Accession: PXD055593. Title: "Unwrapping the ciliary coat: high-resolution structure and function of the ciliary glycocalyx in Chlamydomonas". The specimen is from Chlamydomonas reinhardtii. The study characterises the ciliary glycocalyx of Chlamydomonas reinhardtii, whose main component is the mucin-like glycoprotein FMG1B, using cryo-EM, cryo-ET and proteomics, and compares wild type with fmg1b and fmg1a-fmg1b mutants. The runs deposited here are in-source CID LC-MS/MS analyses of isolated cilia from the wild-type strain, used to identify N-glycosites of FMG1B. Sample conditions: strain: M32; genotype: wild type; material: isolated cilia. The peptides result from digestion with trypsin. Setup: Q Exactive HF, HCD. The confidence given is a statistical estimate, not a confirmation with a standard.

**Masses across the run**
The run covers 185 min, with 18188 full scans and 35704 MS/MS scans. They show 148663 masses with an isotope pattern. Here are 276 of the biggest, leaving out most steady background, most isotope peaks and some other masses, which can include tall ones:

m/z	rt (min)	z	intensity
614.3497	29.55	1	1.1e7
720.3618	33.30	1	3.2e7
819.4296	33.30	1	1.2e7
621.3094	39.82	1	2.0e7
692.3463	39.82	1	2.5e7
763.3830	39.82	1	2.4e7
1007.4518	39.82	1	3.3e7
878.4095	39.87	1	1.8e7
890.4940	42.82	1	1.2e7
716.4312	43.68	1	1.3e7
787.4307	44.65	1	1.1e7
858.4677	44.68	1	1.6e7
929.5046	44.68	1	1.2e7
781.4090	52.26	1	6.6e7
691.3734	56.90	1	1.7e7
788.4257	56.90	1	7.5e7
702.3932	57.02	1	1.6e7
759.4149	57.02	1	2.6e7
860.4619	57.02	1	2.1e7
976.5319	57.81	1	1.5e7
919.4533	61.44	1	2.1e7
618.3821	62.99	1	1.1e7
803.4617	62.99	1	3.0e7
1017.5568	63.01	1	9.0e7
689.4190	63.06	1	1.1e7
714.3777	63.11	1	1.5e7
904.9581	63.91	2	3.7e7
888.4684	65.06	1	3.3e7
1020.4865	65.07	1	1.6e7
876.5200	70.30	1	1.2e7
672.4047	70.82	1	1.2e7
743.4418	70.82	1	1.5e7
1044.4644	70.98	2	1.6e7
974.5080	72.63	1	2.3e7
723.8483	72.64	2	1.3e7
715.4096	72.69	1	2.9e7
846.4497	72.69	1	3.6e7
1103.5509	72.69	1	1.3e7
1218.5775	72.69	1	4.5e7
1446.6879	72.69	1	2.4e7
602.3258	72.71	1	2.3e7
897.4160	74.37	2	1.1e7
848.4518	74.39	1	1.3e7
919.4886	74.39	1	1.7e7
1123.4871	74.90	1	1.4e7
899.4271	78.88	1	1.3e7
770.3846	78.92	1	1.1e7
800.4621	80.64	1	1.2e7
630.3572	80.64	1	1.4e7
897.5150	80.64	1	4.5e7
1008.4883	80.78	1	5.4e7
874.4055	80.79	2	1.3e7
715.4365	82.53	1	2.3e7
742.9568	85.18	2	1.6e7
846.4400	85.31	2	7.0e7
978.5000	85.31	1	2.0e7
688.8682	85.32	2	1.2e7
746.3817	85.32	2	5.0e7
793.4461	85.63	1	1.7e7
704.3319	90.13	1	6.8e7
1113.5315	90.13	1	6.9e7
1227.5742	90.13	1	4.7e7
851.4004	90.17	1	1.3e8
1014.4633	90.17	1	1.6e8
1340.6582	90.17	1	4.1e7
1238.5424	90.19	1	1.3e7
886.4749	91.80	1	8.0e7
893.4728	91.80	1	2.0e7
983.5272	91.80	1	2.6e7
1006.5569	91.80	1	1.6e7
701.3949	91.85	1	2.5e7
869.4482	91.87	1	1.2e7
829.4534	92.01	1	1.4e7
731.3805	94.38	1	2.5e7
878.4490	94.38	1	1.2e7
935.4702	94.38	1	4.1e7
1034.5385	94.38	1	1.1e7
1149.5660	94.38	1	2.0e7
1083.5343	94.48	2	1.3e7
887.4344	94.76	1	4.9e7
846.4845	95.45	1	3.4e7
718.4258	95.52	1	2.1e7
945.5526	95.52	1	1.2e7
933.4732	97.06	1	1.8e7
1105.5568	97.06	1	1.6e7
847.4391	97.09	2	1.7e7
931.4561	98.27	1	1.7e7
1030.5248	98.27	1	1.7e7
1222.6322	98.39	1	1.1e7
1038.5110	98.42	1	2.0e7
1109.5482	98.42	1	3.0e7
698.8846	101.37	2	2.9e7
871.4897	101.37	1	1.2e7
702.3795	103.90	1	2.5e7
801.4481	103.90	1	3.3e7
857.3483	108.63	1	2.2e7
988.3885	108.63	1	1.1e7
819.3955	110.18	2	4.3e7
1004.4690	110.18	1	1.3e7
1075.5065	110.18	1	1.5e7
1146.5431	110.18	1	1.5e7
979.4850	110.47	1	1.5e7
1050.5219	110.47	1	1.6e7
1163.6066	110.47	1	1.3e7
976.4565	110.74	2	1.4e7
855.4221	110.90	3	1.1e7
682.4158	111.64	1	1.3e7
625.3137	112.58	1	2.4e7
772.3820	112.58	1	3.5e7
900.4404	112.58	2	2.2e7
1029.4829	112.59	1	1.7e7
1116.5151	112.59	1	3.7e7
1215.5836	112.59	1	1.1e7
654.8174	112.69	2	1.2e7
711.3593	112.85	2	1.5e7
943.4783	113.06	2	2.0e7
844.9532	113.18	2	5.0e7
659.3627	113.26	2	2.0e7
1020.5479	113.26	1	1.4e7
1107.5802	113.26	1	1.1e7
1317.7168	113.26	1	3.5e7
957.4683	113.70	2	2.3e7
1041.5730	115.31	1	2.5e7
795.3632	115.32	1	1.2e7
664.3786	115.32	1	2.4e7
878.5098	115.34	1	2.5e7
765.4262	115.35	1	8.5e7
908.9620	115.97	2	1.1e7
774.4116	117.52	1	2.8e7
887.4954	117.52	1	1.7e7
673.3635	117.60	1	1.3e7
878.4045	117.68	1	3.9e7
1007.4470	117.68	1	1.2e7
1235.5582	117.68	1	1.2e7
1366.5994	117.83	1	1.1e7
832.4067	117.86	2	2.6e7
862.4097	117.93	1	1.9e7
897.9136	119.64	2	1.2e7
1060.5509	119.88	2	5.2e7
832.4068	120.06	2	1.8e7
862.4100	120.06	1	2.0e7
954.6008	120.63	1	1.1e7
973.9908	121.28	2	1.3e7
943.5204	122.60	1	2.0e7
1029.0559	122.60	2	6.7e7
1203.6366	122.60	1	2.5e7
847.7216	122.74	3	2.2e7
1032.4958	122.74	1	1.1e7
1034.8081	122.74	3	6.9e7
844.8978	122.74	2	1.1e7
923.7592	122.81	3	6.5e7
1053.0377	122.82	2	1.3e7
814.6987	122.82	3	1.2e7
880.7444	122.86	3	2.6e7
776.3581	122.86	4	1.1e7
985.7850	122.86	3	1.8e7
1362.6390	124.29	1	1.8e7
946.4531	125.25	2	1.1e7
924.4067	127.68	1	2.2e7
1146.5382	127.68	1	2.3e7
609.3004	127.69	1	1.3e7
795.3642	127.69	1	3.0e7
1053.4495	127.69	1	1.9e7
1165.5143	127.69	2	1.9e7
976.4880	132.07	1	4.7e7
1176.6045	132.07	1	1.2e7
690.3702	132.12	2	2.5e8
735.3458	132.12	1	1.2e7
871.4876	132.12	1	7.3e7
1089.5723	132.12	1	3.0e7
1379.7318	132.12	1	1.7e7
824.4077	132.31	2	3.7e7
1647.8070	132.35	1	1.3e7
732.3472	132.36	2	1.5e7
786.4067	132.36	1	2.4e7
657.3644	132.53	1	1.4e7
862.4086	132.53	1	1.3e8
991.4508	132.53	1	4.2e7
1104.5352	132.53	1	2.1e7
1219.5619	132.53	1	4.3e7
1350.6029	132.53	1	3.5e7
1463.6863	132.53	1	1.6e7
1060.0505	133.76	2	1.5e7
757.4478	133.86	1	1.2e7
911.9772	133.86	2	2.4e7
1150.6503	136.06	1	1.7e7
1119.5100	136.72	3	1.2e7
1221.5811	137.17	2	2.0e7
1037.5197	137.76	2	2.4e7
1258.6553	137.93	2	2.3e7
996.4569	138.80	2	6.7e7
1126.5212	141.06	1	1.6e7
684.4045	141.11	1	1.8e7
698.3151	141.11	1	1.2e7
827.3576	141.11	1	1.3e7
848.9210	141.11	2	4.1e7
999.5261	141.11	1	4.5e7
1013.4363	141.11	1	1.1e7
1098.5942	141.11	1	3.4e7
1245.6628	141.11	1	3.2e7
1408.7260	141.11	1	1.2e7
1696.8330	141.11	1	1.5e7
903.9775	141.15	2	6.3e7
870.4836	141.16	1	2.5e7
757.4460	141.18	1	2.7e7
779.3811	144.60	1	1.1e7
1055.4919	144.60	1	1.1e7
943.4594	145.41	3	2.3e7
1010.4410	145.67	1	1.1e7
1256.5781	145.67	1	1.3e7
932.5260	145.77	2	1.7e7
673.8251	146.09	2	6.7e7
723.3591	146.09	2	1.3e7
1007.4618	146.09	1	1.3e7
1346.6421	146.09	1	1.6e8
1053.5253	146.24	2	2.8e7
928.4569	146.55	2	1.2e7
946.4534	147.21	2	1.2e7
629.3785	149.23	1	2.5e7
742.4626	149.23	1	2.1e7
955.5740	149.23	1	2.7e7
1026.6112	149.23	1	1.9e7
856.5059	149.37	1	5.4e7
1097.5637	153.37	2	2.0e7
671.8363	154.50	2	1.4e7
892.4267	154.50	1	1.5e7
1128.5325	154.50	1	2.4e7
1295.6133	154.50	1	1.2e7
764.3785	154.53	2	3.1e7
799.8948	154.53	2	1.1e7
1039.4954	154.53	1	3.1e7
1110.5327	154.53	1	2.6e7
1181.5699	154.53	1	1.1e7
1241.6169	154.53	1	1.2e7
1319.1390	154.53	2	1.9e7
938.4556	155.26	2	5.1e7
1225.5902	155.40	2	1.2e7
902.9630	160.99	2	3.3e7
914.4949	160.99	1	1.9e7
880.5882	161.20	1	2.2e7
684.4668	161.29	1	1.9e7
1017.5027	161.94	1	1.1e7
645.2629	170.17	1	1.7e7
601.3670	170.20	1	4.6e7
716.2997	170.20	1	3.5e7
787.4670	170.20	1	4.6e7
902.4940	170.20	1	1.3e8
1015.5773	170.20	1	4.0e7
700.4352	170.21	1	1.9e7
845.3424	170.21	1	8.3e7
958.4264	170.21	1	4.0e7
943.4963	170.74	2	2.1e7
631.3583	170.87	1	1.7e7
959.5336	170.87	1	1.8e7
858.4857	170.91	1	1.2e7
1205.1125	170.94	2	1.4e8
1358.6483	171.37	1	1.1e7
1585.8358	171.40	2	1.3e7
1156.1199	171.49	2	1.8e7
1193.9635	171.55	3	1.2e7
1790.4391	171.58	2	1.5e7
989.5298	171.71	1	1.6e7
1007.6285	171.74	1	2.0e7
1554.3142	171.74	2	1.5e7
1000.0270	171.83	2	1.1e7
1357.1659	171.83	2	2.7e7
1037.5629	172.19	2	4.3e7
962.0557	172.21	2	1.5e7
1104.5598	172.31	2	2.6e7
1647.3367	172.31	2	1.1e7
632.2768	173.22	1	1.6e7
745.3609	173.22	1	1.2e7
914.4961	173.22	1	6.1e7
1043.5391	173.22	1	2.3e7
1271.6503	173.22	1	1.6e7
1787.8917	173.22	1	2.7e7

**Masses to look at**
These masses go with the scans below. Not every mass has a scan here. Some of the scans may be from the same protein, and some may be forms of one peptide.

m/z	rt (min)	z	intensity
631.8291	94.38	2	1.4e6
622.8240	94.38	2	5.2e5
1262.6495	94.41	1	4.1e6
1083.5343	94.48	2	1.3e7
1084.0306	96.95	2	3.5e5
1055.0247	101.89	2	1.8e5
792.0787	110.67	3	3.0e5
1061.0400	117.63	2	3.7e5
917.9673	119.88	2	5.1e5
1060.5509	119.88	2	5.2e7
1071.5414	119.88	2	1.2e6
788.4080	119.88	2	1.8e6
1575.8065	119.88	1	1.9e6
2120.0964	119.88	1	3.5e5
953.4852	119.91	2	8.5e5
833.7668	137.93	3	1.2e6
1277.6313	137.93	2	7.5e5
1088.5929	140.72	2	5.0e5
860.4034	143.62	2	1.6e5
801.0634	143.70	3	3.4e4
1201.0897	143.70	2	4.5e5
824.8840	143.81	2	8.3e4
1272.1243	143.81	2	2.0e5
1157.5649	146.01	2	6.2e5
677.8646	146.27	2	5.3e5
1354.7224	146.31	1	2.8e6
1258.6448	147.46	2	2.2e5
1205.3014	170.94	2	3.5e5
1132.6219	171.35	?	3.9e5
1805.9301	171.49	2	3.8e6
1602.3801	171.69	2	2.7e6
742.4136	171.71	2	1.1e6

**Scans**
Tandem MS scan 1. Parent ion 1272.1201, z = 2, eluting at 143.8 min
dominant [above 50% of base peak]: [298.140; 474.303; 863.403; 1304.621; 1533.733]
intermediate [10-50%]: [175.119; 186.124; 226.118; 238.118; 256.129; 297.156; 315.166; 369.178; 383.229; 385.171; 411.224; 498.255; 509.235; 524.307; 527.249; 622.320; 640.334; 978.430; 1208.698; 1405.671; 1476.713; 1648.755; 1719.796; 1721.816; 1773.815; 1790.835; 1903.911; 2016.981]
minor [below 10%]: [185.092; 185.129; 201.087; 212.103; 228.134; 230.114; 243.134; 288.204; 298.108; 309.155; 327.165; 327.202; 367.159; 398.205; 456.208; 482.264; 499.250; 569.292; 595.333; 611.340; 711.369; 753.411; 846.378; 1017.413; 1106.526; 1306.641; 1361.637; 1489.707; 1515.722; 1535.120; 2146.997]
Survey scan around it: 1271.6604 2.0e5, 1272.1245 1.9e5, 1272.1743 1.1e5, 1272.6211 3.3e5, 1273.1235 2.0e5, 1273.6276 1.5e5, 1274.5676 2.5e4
Peaks accounted for: 175.119: y_1 | 288.204: y_2 | 474.303: y_4 | 863.403: y_7 | 978.430: y_8 | 1106.526: y_9 | 1304.621: y_11 | 1405.671: y_12 | 1476.713: y_13 | 1533.733: y_14 | 1648.755: y_15 | 1719.796: y_16 | 1790.835: y_17 | 1903.911: y_18 | 2016.981: y_19 | 230.114: b_3 | 327.165: b_4 | 398.205: b_5 | 527.249: b_6 | 640.334: b_7 | 753.411: b_8 | 846.378: y_7-17 | 1515.722: y_14-18 | 1773.815: y_17-17 | 212.103: b_3-18 | 309.155: b_4-18 | 509.235: b_6-18 | 622.320: b_7-18 | 499.250: a_6 | 185.092: SP internal | 185.129: LA internal | 201.087: AE internal | 238.118: ASP-18 internal | 243.134: EI internal | 256.129: ASP internal | 298.140: PAE internal | 327.202: PTK internal | 385.171: SPAE internal | 411.224: PAEI internal | 524.307: PAEIL internal
ID: AASPAEILAADGATPTKDNC[+57.0215]DSVIR
How sure: 99%
Source protein: Uncharacterized protein (CHLRE_09g392867v5, A0A2K3DCH9)

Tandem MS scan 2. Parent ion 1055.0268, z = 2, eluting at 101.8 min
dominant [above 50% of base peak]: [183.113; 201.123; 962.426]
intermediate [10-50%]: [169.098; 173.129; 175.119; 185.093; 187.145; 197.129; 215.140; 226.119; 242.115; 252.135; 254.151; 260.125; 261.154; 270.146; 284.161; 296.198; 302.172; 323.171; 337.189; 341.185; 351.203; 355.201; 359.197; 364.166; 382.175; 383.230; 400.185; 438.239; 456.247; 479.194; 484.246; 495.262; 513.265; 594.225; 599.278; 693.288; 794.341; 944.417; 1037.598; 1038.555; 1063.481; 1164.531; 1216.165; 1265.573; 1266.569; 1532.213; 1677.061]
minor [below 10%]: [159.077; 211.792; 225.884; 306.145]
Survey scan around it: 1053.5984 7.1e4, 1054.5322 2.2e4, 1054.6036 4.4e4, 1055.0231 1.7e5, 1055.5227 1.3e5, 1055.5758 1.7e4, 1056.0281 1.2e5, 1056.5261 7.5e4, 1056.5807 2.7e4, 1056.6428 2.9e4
Peaks accounted for: 261.154: y_2 | 364.166: y_3 | 479.194: y_4 | 594.225: y_5 | 693.288: y_6 | 794.341: y_7 | 962.426: y_9 | 1063.481: y_10 | 1164.531: y_11 | 1265.573: y_12 | 201.123: b_2 | 944.417: y_9-18 | 183.113: b_2-18 | 296.198: b_3-18 | 383.230: b_4-18 | 173.129: a_2 | 159.077: SA internal | 169.098: PA internal | 187.145: TL-28 internal | 197.129: TL-18 internal | 215.140: TL internal | 242.115: SAT-18 internal | 252.135: TPA-18 internal | 260.125: SAT internal | 270.146: TPA internal | 284.161: TLS-18 internal | 302.172: TLS internal | 1266.569: y_12 isotope
ID: VTLSATGTITTTPATVDDCNK
How sure: 99%
Source protein: Uncharacterized protein (CHLRE_09g392867v5, A0A2K3DCH9)

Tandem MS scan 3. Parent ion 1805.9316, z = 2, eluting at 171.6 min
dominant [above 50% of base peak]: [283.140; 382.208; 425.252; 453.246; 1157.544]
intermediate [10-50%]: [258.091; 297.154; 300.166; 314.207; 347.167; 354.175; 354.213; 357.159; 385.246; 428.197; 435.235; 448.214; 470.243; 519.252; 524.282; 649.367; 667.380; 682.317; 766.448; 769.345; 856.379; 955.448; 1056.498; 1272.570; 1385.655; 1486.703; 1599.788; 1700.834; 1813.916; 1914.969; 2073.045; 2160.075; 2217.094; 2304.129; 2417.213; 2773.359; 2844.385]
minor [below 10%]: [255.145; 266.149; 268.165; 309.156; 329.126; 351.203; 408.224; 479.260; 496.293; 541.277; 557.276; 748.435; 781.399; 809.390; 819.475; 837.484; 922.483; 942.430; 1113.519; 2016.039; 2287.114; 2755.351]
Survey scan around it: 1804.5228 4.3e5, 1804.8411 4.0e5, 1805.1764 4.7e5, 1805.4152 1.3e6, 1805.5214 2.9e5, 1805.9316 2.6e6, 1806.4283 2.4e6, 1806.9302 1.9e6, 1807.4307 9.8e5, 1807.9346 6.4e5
Peaks accounted for: 347.167: y_3 | 448.214: y_4 | 519.252: y_5 | 682.317: y_6 | 769.345: y_7 | 856.379: y_8 | 955.448: y_9 | 1056.498: y_10 | 1157.544: y_11 | 1272.570: y_12 | 1385.655: y_13 | 1486.703: y_14 | 1599.788: y_15 | 1700.834: y_16 | 1813.916: y_17 | 1914.969: y_18 | 2073.045: y_20 | 2160.075: y_21 | 2217.094: y_22 | 2304.129: y_23 | 2417.213: y_24 | 2773.359: y_27 | 2844.385: y_28 | 314.207: b_3 | 385.246: b_4 | 667.380: b_8 | 766.448: b_9 | 837.484: b_10 | 2287.114: y_23-17 | 2755.351: y_27-18 | 649.367: b_8-18 | 748.435: b_9-18 | 819.475: b_10-18 | 258.091: PC[+57.0215] internal | 268.165: VAP internal | 283.140: PGAG internal | 297.154: APGA internal | 329.126: APC[+57.0215] internal | 357.159: PC[+57.0215]V internal | 382.208: PGAGV internal | 428.197: VAPC[+57.0215] internal | 453.246: PGAGVA internal | 470.243: PC[+57.0215]VL internal | 557.276: PC[+57.0215]VLS internal
ID: TLVAPGAGVAPC[+57.0215]VLSGSGTTITLTLDTTVSSYATGDR via the M+1 peak
How sure: 99%
Source protein: Uncharacterized protein (CHLRE_09g392867v5, A0A2K3DCH9)

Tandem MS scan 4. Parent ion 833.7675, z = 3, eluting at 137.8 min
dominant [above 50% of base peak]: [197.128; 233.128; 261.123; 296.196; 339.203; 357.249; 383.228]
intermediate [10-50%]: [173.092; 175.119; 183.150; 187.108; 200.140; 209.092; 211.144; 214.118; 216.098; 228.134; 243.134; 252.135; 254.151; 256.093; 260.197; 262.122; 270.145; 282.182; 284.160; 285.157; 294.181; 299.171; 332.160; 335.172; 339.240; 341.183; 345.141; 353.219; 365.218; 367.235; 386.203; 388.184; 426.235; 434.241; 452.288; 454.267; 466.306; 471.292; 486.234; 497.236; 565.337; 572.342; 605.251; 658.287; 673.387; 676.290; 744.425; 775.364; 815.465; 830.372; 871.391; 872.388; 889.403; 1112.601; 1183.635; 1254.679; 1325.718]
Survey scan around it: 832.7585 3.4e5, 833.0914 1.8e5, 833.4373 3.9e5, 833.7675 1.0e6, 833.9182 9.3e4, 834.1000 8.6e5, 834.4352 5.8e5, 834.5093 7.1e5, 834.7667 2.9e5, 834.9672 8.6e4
Peaks accounted for: 260.197: y_2 | 357.249: y_3 | 471.292: y_4 | 572.342: y_5 | 673.387: y_6 | 744.425: y_7 | 815.465: y_8 | 1112.601: y_11 | 1183.635: y_12 | 1254.679: y_13 | 1325.718: y_14 | 173.092: b_2 | 270.145: b_3 | 339.240: y_3-18 | 454.267: y_4-17 | 252.135: b_3-18 | 486.234: b_5-18 | 830.372: b_9-18 | 214.118: AAA internal | 256.093: AN[-17.0265]S internal | 285.157: AVN internal | 299.171: NIA internal | 332.160: PYA internal | 345.141: AGTD internal | 388.184: ATTN internal | 426.235: TNPL internal
ID: ATPYAGTDAVNIAAAN[-17.0265]SLAATTNPLK
How sure: 70%
Source protein: Uncharacterized protein (CHLRE_09g392867v5, A0A2K3DCH9), if the peptide is right

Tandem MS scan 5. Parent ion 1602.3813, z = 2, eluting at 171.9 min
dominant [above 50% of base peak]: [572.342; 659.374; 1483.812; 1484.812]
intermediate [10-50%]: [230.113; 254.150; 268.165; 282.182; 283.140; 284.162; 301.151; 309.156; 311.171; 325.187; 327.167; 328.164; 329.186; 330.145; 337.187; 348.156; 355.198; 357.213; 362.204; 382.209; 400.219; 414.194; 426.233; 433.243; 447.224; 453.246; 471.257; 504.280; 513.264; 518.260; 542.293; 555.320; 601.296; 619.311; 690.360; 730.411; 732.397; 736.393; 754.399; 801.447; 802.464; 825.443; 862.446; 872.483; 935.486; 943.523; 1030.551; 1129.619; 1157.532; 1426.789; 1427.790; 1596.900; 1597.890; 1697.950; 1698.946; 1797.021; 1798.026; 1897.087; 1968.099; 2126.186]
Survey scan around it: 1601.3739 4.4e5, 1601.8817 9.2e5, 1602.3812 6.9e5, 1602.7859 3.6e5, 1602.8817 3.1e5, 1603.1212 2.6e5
Peaks accounted for: 572.342: y_5 | 659.374: y_6 | 730.411: y_7 | 801.447: y_8 | 872.483: y_9 | 943.523: y_10 | 1030.551: y_11 | 1129.619: y_12 | 1426.789: y_15 | 1483.812: y_16 | 1596.900: y_17 | 1697.950: y_18 | 1797.021: y_19 | 935.486: b_9 | 357.213: y_3-17 | 555.320: y_5-17 | 348.156: b_3-18 | 447.224: b_4-18 | 518.260: b_5-18 | 619.311: b_6-18 | 732.397: b_7-18 | 230.113: TQ internal | 268.165: IGP internal | 301.151: AAAS internal | 309.156: PTQ-18 internal | 311.171: TLN-18 internal | 327.167: PTQ internal | 328.164: NAAA internal | 329.186: TLN internal | 355.198: IGPS internal | 400.219: ATLN internal | 426.233: PTQV internal | 1427.790: y_15 isotope | 1484.812: y_16 isotope | 1597.890: y_17 isotope | 1698.946: y_18 isotope | 1798.026: y_19 isotope
ID: YTTVATLNAAASAAVVTIGPSIVSAAAASPTQVK via the M+2 peak
How sure: 90%
Source protein: Uncharacterized protein (CHLRE_09g392867v5, A0A2K3DCH9)

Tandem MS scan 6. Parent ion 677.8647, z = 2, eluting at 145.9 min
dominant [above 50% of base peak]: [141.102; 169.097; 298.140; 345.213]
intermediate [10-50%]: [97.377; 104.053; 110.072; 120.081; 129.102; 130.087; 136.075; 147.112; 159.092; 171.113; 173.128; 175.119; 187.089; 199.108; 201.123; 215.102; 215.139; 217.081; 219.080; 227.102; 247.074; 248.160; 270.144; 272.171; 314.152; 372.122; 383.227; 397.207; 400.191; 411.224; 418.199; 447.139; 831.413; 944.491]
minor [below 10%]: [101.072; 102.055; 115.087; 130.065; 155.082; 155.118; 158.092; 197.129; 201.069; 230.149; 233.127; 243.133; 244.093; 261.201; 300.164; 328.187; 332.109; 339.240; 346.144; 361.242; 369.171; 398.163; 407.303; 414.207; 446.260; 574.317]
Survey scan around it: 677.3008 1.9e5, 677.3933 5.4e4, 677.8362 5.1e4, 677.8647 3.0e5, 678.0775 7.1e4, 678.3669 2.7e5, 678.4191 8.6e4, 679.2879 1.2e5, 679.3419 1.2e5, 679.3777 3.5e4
Peaks accounted for: 147.112: y_1 | 248.160: y_2 | 345.213: y_3 | 446.260: y_4 | 574.317: y_6 | 831.413: y_9 | 169.097: b_2 | 298.140: b_3 | 411.224: b_4 | 129.102: y_1-18 | 130.087: y_1-17 | 230.149: y_2-18 | 328.187: y_3-17 | 141.102: a_2 | 270.144: a_3 | 383.227: a_4 | 244.093: ADG internal | 102.055: imm E
ID: PAEILAADGATPTK
How sure: 99%
Source protein: Uncharacterized protein (CHLRE_09g392867v5, A0A2K3DCH9)

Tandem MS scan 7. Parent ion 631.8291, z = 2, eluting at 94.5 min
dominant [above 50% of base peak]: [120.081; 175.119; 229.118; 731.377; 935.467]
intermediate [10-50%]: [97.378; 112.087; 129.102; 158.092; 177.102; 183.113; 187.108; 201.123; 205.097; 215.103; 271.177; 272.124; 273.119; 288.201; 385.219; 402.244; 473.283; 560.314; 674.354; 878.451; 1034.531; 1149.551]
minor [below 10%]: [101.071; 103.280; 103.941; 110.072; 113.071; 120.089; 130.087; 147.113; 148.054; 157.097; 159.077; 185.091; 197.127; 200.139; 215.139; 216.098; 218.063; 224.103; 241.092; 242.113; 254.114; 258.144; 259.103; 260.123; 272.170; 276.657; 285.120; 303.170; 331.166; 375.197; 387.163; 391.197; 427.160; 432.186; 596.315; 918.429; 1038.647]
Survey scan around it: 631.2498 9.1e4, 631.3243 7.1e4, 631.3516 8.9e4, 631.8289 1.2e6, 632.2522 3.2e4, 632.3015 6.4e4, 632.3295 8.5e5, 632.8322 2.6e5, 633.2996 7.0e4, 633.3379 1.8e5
Peaks accounted for: 175.119: y_1 | 288.201: y_2 | 402.244: y_3 | 473.283: y_4 | 560.314: y_5 | 674.354: y_6 | 731.377: y_7 | 878.451: y_8 | 935.467: y_9 | 1034.531: y_10 | 1149.551: y_11 | 229.118: b_2 | 158.092: y_1-17 | 271.177: y_2-17 | 385.219: y_3-17 | 918.429: y_9-17 | 201.123: a_2 | 129.102: VG-28 internal | 157.097: VG internal | 159.077: SA internal | 177.102: GF-28 internal | 187.108: DV-28 internal | 205.097: GF internal | 215.103: DV internal | 241.092: GNS-18 internal | 259.103: GNS internal | 272.124: DVG internal | 273.119: NSA internal | 387.163: NSAN internal | 112.087: imm R-17 | 120.081: imm F
ID: IDVGFGNSANLR
How sure: 99%
Source protein: Uncharacterized protein (CHLRE_09g392867v5, A0A2K3DCH9)

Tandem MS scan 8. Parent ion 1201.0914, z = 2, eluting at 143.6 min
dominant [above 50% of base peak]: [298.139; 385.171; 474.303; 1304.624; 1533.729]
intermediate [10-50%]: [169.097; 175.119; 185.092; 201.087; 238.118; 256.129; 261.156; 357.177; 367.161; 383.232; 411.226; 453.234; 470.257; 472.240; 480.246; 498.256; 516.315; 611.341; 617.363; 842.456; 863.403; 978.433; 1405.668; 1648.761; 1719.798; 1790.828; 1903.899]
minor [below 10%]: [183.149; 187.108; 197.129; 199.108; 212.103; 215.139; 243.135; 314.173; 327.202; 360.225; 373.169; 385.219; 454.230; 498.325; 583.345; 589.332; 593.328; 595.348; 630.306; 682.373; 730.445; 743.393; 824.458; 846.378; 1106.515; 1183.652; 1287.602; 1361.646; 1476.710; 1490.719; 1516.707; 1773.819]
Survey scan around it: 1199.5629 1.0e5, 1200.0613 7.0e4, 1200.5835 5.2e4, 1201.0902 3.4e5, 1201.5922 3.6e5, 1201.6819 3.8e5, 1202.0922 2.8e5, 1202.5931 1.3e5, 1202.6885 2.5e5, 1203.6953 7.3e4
Compared with scan 1, the neutral mass is about 142.06 Da lighter. Shared peaks include that scan's y_11, y_12, y_13, y_14, y_15, y_16, y_17 and y_18. Moved by the same mass: scan 1's b_8 to 611.341 (b_6 here).
Peaks accounted for: 175.119: y_1 | 474.303: y_4 | 589.332: y_5 | 863.403: y_7 | 978.433: y_8 | 1106.515: y_9 | 1304.624: y_11 | 1405.668: y_12 | 1476.710: y_13 | 1533.729: y_14 | 1648.761: y_15 | 1719.798: y_16 | 1790.828: y_17 | 1903.899: y_18 | 185.092: b_2 | 256.129: b_3 | 385.171: b_4 | 498.256: b_5 | 611.341: b_6 | 682.373: b_7 | 846.378: y_7-17 | 1287.602: y_11-17 | 1516.707: y_14-17 | 1773.819: y_17-17 | 238.118: b_3-18 | 367.161: b_4-18 | 480.246: b_5-18 | 593.328: b_6-18 | 357.177: a_4 | 470.257: a_5 | 583.345: a_6 | 169.097: PA internal | 187.108: SV internal | 199.108: TP internal | 201.087: AE internal | 215.139: EI-28 internal | 243.135: EI internal | 298.139: PAE internal | 314.173: AEI internal | 327.202: PTK internal | 411.226: PAEI internal | 595.348: PAEILA internal
ID: SPAEILAADGATPTKDNC[+57.0215]DSVIR
How sure: 99%
Source protein: Uncharacterized protein (CHLRE_09g392867v5, A0A2K3DCH9)

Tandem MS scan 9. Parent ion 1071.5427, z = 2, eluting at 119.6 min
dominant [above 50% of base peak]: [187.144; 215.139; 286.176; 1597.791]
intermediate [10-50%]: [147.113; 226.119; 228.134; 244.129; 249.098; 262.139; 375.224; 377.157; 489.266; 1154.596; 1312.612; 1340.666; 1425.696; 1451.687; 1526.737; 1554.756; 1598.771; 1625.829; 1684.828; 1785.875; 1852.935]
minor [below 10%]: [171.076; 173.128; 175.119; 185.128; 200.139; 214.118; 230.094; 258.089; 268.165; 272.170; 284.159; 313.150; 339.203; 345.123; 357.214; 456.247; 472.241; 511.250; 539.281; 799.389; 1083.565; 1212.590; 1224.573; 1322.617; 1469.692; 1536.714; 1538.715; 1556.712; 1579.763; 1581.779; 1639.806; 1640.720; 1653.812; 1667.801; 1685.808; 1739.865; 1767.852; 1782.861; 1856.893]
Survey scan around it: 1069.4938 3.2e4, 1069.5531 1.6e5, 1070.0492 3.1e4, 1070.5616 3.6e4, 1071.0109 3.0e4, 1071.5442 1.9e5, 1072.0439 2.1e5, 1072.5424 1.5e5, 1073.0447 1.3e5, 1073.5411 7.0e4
Peaks accounted for: no assignments
ID: no confident match

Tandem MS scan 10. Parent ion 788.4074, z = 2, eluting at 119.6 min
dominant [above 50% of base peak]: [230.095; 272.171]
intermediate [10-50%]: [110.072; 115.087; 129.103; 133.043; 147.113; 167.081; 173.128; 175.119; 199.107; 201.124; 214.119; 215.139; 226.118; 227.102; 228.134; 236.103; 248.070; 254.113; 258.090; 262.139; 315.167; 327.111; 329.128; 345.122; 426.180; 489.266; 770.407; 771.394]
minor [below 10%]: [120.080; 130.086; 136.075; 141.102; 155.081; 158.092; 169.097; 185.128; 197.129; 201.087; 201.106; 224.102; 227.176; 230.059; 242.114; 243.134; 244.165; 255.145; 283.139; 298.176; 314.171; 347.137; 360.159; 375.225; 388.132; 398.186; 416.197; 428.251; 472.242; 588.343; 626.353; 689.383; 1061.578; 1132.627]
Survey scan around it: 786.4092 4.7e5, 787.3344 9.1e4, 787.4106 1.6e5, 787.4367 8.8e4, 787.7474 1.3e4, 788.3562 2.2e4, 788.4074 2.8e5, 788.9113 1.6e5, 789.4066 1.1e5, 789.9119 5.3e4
Peaks accounted for: 147.113: y_1 | 262.139: y_2 | 375.225: y_3 | 489.266: y_4 | 588.343: y_5 | 689.383: y_6 | 1061.578: y_10 | 1132.627: y_11 | 258.090: b_2 | 345.122: b_3 | 129.103: y_1-18 | 130.086: y_1-17 | 472.242: y_4-17 | 327.111: b_3-18 | 426.180: b_4-18 | 230.095: a_2 | 228.134: VAG internal | 315.167: TVN internal | 329.128: C[+57.0215]SV-18 internal | 347.137: C[+57.0215]SV internal | 428.251: LTVN internal | 133.043: imm C(cam)
ID: PC[+57.0215]SVAGTTLTVNLDK
How sure: 99%
Source protein: Uncharacterized protein (CHLRE_09g392867v5, A0A2K3DCH9)

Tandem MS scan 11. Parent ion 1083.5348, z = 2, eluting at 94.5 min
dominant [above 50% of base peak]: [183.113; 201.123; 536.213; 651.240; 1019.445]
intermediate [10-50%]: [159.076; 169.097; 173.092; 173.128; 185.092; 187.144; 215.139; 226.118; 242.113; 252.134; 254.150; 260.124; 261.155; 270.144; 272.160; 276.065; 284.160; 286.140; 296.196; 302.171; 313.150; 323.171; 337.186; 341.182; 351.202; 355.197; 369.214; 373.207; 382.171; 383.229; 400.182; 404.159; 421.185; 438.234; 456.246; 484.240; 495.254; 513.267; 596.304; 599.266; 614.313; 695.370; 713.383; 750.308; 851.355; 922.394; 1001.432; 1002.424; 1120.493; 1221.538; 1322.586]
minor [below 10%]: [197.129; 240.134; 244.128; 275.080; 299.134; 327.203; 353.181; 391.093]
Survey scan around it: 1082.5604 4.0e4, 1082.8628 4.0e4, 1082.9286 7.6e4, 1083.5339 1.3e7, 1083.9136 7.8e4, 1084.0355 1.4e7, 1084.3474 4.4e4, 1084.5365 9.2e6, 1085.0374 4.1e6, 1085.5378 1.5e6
Against scan 2, the neutral mass is about 57.02 Da heavier. Recurring here: scan 2's b_2 and y_2. Moved by the same mass: that scan's y_3 to 421.185, y_4 to 536.213, y_5 to 651.240, y_6 to 750.308, y_7 to 851.355.
Peaks accounted for: 261.155: y_2 | 421.185: y_3 | 536.213: y_4 | 651.240: y_5 | 750.308: y_6 | 851.355: y_7 | 922.394: y_8 | 1019.445: y_9 | 1120.493: y_10 | 1221.538: y_11 | 1322.586: y_12 | 201.123: b_2 | 244.128: y_2-17 | 404.159: y_3-17 | 1001.432: y_9-18 | 1002.424: y_9-17 | 183.113: b_2-18 | 296.196: b_3-18 | 383.229: b_4-18 | 713.383: b_8-18 | 173.128: a_2 | 159.076: SA internal | 169.097: PA internal | 173.092: AT internal | 187.144: TL-28 internal | 197.129: TL-18 internal | 215.139: TL internal | 242.113: SAT-18 internal | 252.134: TPA-18 internal | 254.150: LSA-18 internal | 260.124: SAT internal | 270.144: TPA internal | 272.160: LSA internal | 275.080: C[+57.0215]N internal | 276.065: DC[+57.0215] internal | 284.160: TLS-18 internal | 302.171: TLS internal | 369.214: PATV internal | 373.207: TLSA internal | 391.093: DDC[+57.0215] internal | 484.240: PATVD internal | 599.266: PATVDD internal
ID: VTLSATGTITTTPATVDDC[+57.0215]NK
How sure: 99%
Source protein: Uncharacterized protein (CHLRE_09g392867v5, A0A2K3DCH9)

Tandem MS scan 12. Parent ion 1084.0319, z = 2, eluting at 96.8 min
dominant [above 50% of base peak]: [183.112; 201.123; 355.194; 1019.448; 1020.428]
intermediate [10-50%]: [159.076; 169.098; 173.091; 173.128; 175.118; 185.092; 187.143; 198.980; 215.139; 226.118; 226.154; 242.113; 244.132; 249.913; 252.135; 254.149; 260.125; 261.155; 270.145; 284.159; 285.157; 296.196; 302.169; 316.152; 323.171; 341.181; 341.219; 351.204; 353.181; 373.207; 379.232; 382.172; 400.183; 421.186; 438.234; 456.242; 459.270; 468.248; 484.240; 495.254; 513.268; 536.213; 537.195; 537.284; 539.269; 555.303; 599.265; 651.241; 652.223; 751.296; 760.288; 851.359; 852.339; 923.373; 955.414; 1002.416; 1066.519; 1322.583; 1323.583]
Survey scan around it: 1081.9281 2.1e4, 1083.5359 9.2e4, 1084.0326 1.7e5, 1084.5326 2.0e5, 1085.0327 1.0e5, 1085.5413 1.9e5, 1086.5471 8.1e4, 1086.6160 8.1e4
Peaks accounted for: no assignments
ID: no peptide assigned

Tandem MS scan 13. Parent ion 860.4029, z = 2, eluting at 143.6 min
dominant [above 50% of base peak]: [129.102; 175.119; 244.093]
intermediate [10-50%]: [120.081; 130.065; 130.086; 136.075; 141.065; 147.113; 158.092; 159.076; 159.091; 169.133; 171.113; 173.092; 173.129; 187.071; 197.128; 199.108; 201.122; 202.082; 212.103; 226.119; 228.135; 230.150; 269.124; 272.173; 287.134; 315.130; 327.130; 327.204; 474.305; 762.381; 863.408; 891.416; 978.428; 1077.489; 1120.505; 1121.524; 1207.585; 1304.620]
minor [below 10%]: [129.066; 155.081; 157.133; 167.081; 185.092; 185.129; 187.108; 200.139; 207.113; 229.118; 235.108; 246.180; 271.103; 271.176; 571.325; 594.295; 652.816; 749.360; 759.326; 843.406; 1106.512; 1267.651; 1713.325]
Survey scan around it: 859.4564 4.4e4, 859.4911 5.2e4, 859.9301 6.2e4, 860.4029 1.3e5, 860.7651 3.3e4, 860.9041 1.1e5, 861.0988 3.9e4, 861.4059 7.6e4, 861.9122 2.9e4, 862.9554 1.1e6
Compared with scan 8, the neutral mass is about 681.38 Da lighter. Recurring here: that scan's y_1, y_4, y_7, y_8, y_9 and y_11.
Peaks accounted for: 175.119: y_1 | 474.305: y_4 | 749.360: y_6 | 863.408: y_7 | 978.428: y_8 | 1106.512: y_9 | 1207.585: y_10 | 1304.620: y_11 | 652.816: y_11^2 | 187.071: b_2 | 244.093: b_3 | 315.130: b_4 | 158.092: y_1-17 | 271.176: y_2-17 | 571.325: y_5-18 | 159.076: a_2 | 287.134: a_4 | 327.204: PTK internal
ID: ADGATPTKDNC[+57.0215]DSVIR
How sure: 99%
Source protein: Uncharacterized protein (CHLRE_09g392867v5, A0A2K3DCH9)

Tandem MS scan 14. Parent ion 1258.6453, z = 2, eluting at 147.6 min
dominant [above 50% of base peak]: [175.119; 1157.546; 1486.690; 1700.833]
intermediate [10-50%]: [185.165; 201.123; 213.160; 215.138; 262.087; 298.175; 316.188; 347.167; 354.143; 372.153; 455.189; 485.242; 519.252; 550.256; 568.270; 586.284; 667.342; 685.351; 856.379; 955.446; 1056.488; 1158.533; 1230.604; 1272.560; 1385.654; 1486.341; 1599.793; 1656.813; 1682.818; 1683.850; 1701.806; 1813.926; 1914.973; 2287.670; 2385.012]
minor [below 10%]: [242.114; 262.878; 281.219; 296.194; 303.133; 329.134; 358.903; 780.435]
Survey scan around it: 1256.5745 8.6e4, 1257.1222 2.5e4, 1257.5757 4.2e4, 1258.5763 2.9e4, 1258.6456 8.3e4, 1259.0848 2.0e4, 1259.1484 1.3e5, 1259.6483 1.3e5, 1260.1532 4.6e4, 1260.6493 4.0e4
Peaks accounted for: 175.119: y_1 | 347.167: y_3 | 519.252: y_5 | 856.379: y_8 | 955.446: y_9 | 1056.488: y_10 | 1157.546: y_11 | 1272.560: y_12 | 1385.654: y_13 | 1486.690: y_14 | 1599.793: y_15 | 1700.833: y_16 | 1813.926: y_17 | 1914.973: y_18 | 213.160: b_2 | 1682.818: y_16-18 | 685.351: b_8-18 | 185.165: a_2 | 201.123: LS internal | 215.138: TI internal | 298.175: TTI-18 internal | 316.188: TTI internal
ID: VLSGSGTTITLTLDTTVSSYATGDR
How sure: 99%
Source protein: Uncharacterized protein (CHLRE_09g392867v5, A0A2K3DCH9)

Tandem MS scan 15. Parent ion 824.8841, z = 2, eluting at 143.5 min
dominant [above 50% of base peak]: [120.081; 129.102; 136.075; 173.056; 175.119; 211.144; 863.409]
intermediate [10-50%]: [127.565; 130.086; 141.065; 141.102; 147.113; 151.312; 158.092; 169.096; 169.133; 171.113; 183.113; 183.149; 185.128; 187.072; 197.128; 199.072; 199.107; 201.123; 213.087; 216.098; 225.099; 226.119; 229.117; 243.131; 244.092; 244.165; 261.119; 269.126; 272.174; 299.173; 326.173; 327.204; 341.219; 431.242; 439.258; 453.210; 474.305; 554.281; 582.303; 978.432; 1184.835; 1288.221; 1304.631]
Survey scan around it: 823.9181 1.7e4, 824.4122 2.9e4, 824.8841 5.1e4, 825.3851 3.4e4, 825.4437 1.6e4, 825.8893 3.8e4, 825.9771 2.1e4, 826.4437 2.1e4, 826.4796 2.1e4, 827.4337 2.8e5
Relative to scan 13, this peptide measures about 71.04 Da lighter. Recurring here: scan 13's y_1, y_4, y_7, y_8 and y_11. Moved by the same mass: that scan's b_3 to 173.056 (b_2 here), b_4 to 244.092 (b_3 here).
Peaks accounted for: 175.119: y_1 | 474.305: y_4 | 863.409: y_7 | 978.432: y_8 | 1304.631: y_11 | 173.056: b_2 | 244.092: b_3 | 158.092: y_1-17 | 216.098: a_3 | 327.204: PTK internal
ID: DGATPTKDNC[+57.0215]DSVIR
How sure: 99%
Source protein: Uncharacterized protein (CHLRE_09g392867v5, A0A2K3DCH9)

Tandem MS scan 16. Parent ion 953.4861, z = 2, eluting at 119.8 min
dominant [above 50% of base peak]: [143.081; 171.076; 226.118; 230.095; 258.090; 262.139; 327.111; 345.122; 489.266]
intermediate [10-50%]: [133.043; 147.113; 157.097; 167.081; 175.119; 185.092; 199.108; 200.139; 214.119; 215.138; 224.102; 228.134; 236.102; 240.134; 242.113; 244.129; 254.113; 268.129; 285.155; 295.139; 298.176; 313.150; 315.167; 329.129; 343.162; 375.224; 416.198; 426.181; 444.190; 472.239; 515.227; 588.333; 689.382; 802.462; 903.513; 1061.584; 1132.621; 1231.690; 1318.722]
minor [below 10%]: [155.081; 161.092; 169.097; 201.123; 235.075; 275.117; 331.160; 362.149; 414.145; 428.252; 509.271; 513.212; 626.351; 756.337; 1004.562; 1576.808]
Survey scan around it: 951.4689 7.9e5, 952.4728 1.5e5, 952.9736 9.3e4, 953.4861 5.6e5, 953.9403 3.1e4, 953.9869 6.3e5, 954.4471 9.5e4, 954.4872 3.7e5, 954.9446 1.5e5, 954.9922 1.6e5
Against scan 10, the neutral mass is about 330.16 Da heavier. The two peak together, so the shorter may have broken off the longer in the ion source. Shared peaks include scan 10's y_1, y_2, y_3, y_4, y_5, y_6, y_10 and y_11.
Peaks accounted for: 147.113: y_1 | 262.139: y_2 | 375.224: y_3 | 489.266: y_4 | 588.333: y_5 | 689.382: y_6 | 802.462: y_7 | 903.513: y_8 | 1004.562: y_9 | 1061.584: y_10 | 1132.621: y_11 | 1231.690: y_12 | 1318.722: y_13 | 143.081: b_2 | 244.129: b_3 | 331.160: b_4 | 472.239: y_4-17 | 226.118: b_3-18 | 313.150: b_4-18 | 756.337: b_8-18 | 228.134: VAG internal | 315.167: TVN internal | 327.111: SPC[+57.0215]-18 internal | 343.162: NLD internal | 345.122: SPC[+57.0215] internal | 428.252: LTVN internal | 444.190: PC[+57.0215]SV internal | 515.227: PC[+57.0215]SVA internal | 133.043: imm C(cam)
ID: AATSPC[+57.0215]SVAGTTLTVNLDK
How sure: 99%
Source protein: Uncharacterized protein (CHLRE_09g392867v5, A0A2K3DCH9)

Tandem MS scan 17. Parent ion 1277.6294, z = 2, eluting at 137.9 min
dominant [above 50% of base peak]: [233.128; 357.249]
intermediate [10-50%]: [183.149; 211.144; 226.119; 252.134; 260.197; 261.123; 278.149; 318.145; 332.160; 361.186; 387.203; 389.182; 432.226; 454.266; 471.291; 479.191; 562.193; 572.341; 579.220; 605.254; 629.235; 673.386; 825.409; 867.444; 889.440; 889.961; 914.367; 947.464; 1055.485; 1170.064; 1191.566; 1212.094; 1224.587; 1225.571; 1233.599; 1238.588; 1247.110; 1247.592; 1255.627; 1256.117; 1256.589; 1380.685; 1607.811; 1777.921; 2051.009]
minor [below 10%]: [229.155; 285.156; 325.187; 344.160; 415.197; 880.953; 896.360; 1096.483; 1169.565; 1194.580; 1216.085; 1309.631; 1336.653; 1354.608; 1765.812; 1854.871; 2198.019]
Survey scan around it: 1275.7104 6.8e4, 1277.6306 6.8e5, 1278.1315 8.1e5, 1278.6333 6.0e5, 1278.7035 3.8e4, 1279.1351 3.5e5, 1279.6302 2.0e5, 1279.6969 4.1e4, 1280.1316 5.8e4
Peaks accounted for: no assignments
ID: not identified

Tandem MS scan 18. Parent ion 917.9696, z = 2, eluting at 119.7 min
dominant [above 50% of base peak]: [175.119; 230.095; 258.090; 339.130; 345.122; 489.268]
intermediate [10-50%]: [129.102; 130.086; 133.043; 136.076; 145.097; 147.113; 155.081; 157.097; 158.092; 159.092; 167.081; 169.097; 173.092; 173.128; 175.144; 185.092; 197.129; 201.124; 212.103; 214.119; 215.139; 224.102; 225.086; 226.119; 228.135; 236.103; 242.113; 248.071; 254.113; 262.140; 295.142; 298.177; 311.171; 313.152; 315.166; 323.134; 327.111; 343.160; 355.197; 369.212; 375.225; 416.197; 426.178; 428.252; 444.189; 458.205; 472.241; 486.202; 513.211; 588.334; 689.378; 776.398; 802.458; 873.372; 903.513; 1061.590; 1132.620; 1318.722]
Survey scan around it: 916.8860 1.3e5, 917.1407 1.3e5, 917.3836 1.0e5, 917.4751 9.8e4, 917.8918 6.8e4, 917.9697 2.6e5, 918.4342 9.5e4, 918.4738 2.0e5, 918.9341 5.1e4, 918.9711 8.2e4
Against scan 16, this peptide measures about 71.03 Da lighter. The two peak together, so the shorter may have broken off the longer in the ion source. Shared peaks include scan 16's y_3, y_4, y_5, y_6, y_8, y_10, y_11 and y_13. Shifted by that mass: that scan's b_3 to 173.092 (b_2 here).
Peaks accounted for: 147.113: y_1 | 262.140: y_2 | 375.225: y_3 | 489.268: y_4 | 588.334: y_5 | 689.378: y_6 | 903.513: y_8 | 1061.590: y_10 | 1132.620: y_11 | 1318.722: y_13 | 173.092: b_2 | 129.102: y_1-18 | 130.086: y_1-17 | 472.241: y_4-17 | 155.081: b_2-18 | 242.113: b_3-18 | 145.097: a_2 | 228.135: VAG internal | 315.166: TVN internal | 327.111: SPC[+57.0215]-18 internal | 343.160: NLD internal | 345.122: SPC[+57.0215] internal | 428.252: LTVN internal | 444.189: PC[+57.0215]SV internal | 133.043: imm C(cam)
ID: ATSPC[+57.0215]SVAGTTLTVNLDK
How sure: 99%
Source protein: Uncharacterized protein (CHLRE_09g392867v5, A0A2K3DCH9)

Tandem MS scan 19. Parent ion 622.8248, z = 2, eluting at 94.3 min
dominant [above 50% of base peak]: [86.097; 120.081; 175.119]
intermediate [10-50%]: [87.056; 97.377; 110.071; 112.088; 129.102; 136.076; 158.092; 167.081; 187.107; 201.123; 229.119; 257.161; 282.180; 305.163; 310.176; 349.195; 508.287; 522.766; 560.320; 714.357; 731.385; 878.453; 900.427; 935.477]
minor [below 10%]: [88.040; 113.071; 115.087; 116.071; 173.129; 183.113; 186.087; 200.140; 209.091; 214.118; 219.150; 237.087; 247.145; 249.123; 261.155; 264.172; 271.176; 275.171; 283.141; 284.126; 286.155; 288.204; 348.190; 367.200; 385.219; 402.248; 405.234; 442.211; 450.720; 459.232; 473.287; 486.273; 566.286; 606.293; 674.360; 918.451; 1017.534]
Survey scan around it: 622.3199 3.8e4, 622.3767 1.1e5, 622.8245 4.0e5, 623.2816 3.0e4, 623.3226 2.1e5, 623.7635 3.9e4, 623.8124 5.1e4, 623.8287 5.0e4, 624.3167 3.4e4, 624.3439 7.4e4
Peaks accounted for: 175.119: y_1 | 288.204: y_2 | 402.248: y_3 | 473.287: y_4 | 560.320: y_5 | 674.360: y_6 | 731.385: y_7 | 878.453: y_8 | 935.477: y_9 | 566.286: y_11^2 | 310.176: b_3 | 367.200: b_4 | 158.092: y_1-17 | 271.176: y_2-17 | 385.219: y_3-17 | 714.357: y_7-17 | 918.451: y_9-17 | 459.232: y_9-18^2 | 183.113: a_2 | 282.180: a_3 | 186.087: AN internal | 86.097: imm L/I | 87.056: imm N | 112.088: imm R-17 | 120.081: imm F
ID: ID[-18.0106]VGFGNSANLR
How sure: 40%
Source protein: Uncharacterized protein (CHLRE_09g392867v5, A0A2K3DCH9), if the peptide is right

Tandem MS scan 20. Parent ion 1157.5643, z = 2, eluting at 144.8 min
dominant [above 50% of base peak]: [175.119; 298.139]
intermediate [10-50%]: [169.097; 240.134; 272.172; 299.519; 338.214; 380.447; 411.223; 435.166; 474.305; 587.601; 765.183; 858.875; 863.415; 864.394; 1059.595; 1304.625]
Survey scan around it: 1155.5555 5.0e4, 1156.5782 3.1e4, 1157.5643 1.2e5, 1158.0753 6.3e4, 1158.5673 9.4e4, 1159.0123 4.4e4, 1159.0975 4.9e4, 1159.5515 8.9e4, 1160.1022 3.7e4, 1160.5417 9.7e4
Relative to scan 8, this peptide measures about 87.05 Da lighter. Shared peaks include scan 8's y_1, y_4 and y_11.
Peaks accounted for: 175.119: y_1 | 474.305: y_4 | 1304.625: y_11 | 169.097: b_2 | 298.139: b_3 | 411.223: b_4
ID: PAEILAADGATPTKDNC[+57.0215]DSVIR
How sure: 90%
Source protein: Uncharacterized protein (CHLRE_09g392867v5, A0A2K3DCH9)

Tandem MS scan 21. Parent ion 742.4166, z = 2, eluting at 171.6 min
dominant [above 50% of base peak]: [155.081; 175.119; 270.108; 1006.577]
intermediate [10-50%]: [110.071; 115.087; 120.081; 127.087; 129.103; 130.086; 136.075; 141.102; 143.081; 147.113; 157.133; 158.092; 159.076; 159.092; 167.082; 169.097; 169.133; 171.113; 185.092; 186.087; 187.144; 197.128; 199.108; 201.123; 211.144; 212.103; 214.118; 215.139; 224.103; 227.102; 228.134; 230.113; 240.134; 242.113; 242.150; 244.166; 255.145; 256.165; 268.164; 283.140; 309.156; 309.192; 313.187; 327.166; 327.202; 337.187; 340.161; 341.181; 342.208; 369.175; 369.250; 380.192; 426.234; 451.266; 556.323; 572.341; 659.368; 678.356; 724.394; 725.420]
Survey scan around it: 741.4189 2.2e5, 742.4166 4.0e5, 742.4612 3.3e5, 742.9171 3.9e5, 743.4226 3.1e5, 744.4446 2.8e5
Peaks accounted for: 147.113: y_1 | 572.341: y_5 | 659.368: y_6 | 155.081: b_2 | 242.113: b_3 | 129.103: y_1-18 | 130.086: y_1-17 | 224.103: b_3-18 | 337.187: b_4-18 | 127.087: a_2 | 214.118: a_3
ID: GPSIVSAAAASPTQVK
How sure: 60%
Source protein: Uncharacterized protein (CHLRE_09g392867v5, A0A2K3DCH9), if the peptide is right

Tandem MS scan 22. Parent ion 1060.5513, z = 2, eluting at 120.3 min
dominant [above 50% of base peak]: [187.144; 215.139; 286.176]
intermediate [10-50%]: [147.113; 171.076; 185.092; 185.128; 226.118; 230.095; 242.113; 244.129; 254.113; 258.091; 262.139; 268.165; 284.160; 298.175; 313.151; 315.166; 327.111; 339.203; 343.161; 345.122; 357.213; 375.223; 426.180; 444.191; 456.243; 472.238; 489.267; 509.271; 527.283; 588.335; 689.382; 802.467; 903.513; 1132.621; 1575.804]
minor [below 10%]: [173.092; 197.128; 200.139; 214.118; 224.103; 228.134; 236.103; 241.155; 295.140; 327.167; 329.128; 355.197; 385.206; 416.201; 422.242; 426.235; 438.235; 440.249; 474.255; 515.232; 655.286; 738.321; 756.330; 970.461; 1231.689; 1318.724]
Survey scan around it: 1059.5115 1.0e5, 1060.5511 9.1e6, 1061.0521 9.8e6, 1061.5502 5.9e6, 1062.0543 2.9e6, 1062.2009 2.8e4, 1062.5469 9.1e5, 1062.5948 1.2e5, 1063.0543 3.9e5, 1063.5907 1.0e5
Compared with scan 16, the neutral mass is about 214.13 Da heavier. The two peak together, so the shorter may have broken off the longer in the ion source. Shared peaks include that scan's y_4, y_5, y_6, y_7, y_8, y_11, y_12 and y_13. Shifted by that mass: scan 16's b_2 to 357.213 (b_4 here).
Peaks accounted for: 147.113: y_1 | 262.139: y_2 | 375.223: y_3 | 489.267: y_4 | 588.335: y_5 | 689.382: y_6 | 802.467: y_7 | 903.513: y_8 | 1132.621: y_11 | 1231.689: y_12 | 1318.724: y_13 | 1575.804: y_15 | 215.139: b_2 | 286.176: b_3 | 357.213: b_4 | 244.129: y_2-18 | 472.238: y_4-17 | 197.128: b_2-18 | 268.165: b_3-18 | 339.203: b_4-18 | 440.249: b_5-18 | 527.283: b_6-18 | 970.461: b_10-18 | 187.144: a_2 | 173.092: AT internal | 185.092: SP internal | 185.128: LA internal | 200.139: NL-28 internal | 214.118: VN internal | 228.134: NL internal | 230.095: PC[+57.0215]-28 internal | 258.091: PC[+57.0215] internal | 315.166: TVN internal | 327.111: SPC[+57.0215]-18 internal | 343.161: NLD internal | 345.122: SPC[+57.0215] internal | 444.191: PC[+57.0215]SV internal
ID: TLAATSPC[+57.0215]SVAGTTLTVNLDK
How sure: 99%
Source protein: Uncharacterized protein (CHLRE_09g392867v5, A0A2K3DCH9)

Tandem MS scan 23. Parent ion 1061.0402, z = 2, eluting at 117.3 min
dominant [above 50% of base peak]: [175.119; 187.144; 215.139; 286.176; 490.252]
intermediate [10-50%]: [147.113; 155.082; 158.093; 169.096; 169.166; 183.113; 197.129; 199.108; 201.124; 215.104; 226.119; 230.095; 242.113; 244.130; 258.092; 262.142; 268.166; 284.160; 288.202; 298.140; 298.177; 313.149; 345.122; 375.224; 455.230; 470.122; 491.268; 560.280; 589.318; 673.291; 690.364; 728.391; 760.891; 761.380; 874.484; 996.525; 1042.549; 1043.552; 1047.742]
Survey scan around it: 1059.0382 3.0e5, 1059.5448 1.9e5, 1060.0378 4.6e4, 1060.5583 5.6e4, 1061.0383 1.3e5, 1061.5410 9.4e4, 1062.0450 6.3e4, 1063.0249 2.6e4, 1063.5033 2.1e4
Compared with scan 22, the neutral mass is about 0.98 Da heavier. The peaks in common include that scan's b_2, b_3, y_1, y_2 and y_3. Shifted by that mass: scan 22's y_4 to 490.252, y_5 to 589.318, y_6 to 690.364.
Peaks accounted for: 147.113: y_1 | 262.142: y_2 | 375.224: y_3 | 490.252: y_4 | 589.318: y_5 | 690.364: y_6 | 215.139: b_2 | 286.176: b_3 | 244.130: y_2-18 | 197.129: b_2-18 | 268.166: b_3-18 | 187.144: a_2 | 183.113: TV-18 internal | 201.124: TV internal | 215.104: VN[+0.9840] internal | 230.095: PC[+57.0215]-28 internal | 258.092: PC[+57.0215] internal | 345.122: SPC[+57.0215] internal
ID: TLAATSPC[+57.0215]SVAGTTLTVN[+0.9840]LDK
How sure: 90%
Source protein: Uncharacterized protein (CHLRE_09g392867v5, A0A2K3DCH9)

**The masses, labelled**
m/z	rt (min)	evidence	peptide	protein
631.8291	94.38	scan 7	IDVGFGNSANLR	Uncharacterized protein (A0A2K3DCH9)
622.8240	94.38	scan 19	ID[-18.0106]VGFGNSANLR (only a guess)	Uncharacterized protein (A0A2K3DCH9), if the peptide is right
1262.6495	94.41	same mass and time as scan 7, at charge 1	IDVGFGNSANLR	Uncharacterized protein (A0A2K3DCH9)
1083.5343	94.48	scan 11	VTLSATGTITTTPATVDDC[+57.0215]NK	Uncharacterized protein (A0A2K3DCH9)
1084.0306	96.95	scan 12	no label	-
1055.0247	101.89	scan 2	VTLSATGTITTTPATVDDCNK	Uncharacterized protein (A0A2K3DCH9)
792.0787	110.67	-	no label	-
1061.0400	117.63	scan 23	TLAATSPC[+57.0215]SVAGTTLTVN[+0.9840]LDK	Uncharacterized protein (A0A2K3DCH9)
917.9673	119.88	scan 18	ATSPC[+57.0215]SVAGTTLTVNLDK	Uncharacterized protein (A0A2K3DCH9)
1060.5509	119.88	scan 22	TLAATSPC[+57.0215]SVAGTTLTVNLDK	Uncharacterized protein (A0A2K3DCH9)
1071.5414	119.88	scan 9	no label	-
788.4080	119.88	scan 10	PC[+57.0215]SVAGTTLTVNLDK	Uncharacterized protein (A0A2K3DCH9)
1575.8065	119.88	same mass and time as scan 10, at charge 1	PC[+57.0215]SVAGTTLTVNLDK	Uncharacterized protein (A0A2K3DCH9)
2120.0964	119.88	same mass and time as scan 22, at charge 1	TLAATSPC[+57.0215]SVAGTTLTVNLDK	Uncharacterized protein (A0A2K3DCH9)
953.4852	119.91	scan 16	AATSPC[+57.0215]SVAGTTLTVNLDK	Uncharacterized protein (A0A2K3DCH9)
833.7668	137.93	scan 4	ATPYAGTDAVNIAAAN[-17.0265]SLAATTNPLK (uncertain)	Uncharacterized protein (A0A2K3DCH9), if the peptide is right
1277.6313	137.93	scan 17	no label	-
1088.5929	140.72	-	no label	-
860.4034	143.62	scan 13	ADGATPTKDNC[+57.0215]DSVIR	Uncharacterized protein (A0A2K3DCH9)
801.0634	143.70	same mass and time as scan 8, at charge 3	SPAEILAADGATPTKDNC[+57.0215]DSVIR	Uncharacterized protein (A0A2K3DCH9)
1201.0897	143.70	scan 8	SPAEILAADGATPTKDNC[+57.0215]DSVIR	Uncharacterized protein (A0A2K3DCH9)
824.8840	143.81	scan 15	DGATPTKDNC[+57.0215]DSVIR	Uncharacterized protein (A0A2K3DCH9)
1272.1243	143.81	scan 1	AASPAEILAADGATPTKDNC[+57.0215]DSVIR	Uncharacterized protein (A0A2K3DCH9)
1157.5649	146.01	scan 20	PAEILAADGATPTKDNC[+57.0215]DSVIR	Uncharacterized protein (A0A2K3DCH9)
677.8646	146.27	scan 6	PAEILAADGATPTK	Uncharacterized protein (A0A2K3DCH9)
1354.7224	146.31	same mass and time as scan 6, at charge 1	PAEILAADGATPTK	Uncharacterized protein (A0A2K3DCH9)
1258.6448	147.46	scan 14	VLSGSGTTITLTLDTTVSSYATGDR	Uncharacterized protein (A0A2K3DCH9)
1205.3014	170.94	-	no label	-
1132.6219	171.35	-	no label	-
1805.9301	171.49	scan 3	TLVAPGAGVAPC[+57.0215]VLSGSGTTITLTLDTTVSSYATGDR via the M+1 peak	Uncharacterized protein (A0A2K3DCH9)
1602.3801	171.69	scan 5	YTTVATLNAAASAAVVTIGPSIVSAAAASPTQVK via the M+2 peak	Uncharacterized protein (A0A2K3DCH9)
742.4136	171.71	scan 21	GPSIVSAAAASPTQVK (uncertain)	Uncharacterized protein (A0A2K3DCH9), if the peptide is right

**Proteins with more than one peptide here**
- Scans 1, 2, 3, 5, 6, 7, 8, 10, 11, 13, 14, 15, 16, 18, 20, 22 and 23: 15 peptides of Uncharacterized protein (CHLRE_09g392867v5, A0A2K3DCH9). These scans cover residues 2873-2897, 2908-2956, 2971-3025 and 3034-3054 of its 4389 residues. Scans 4, 19 and 21 may belong here too.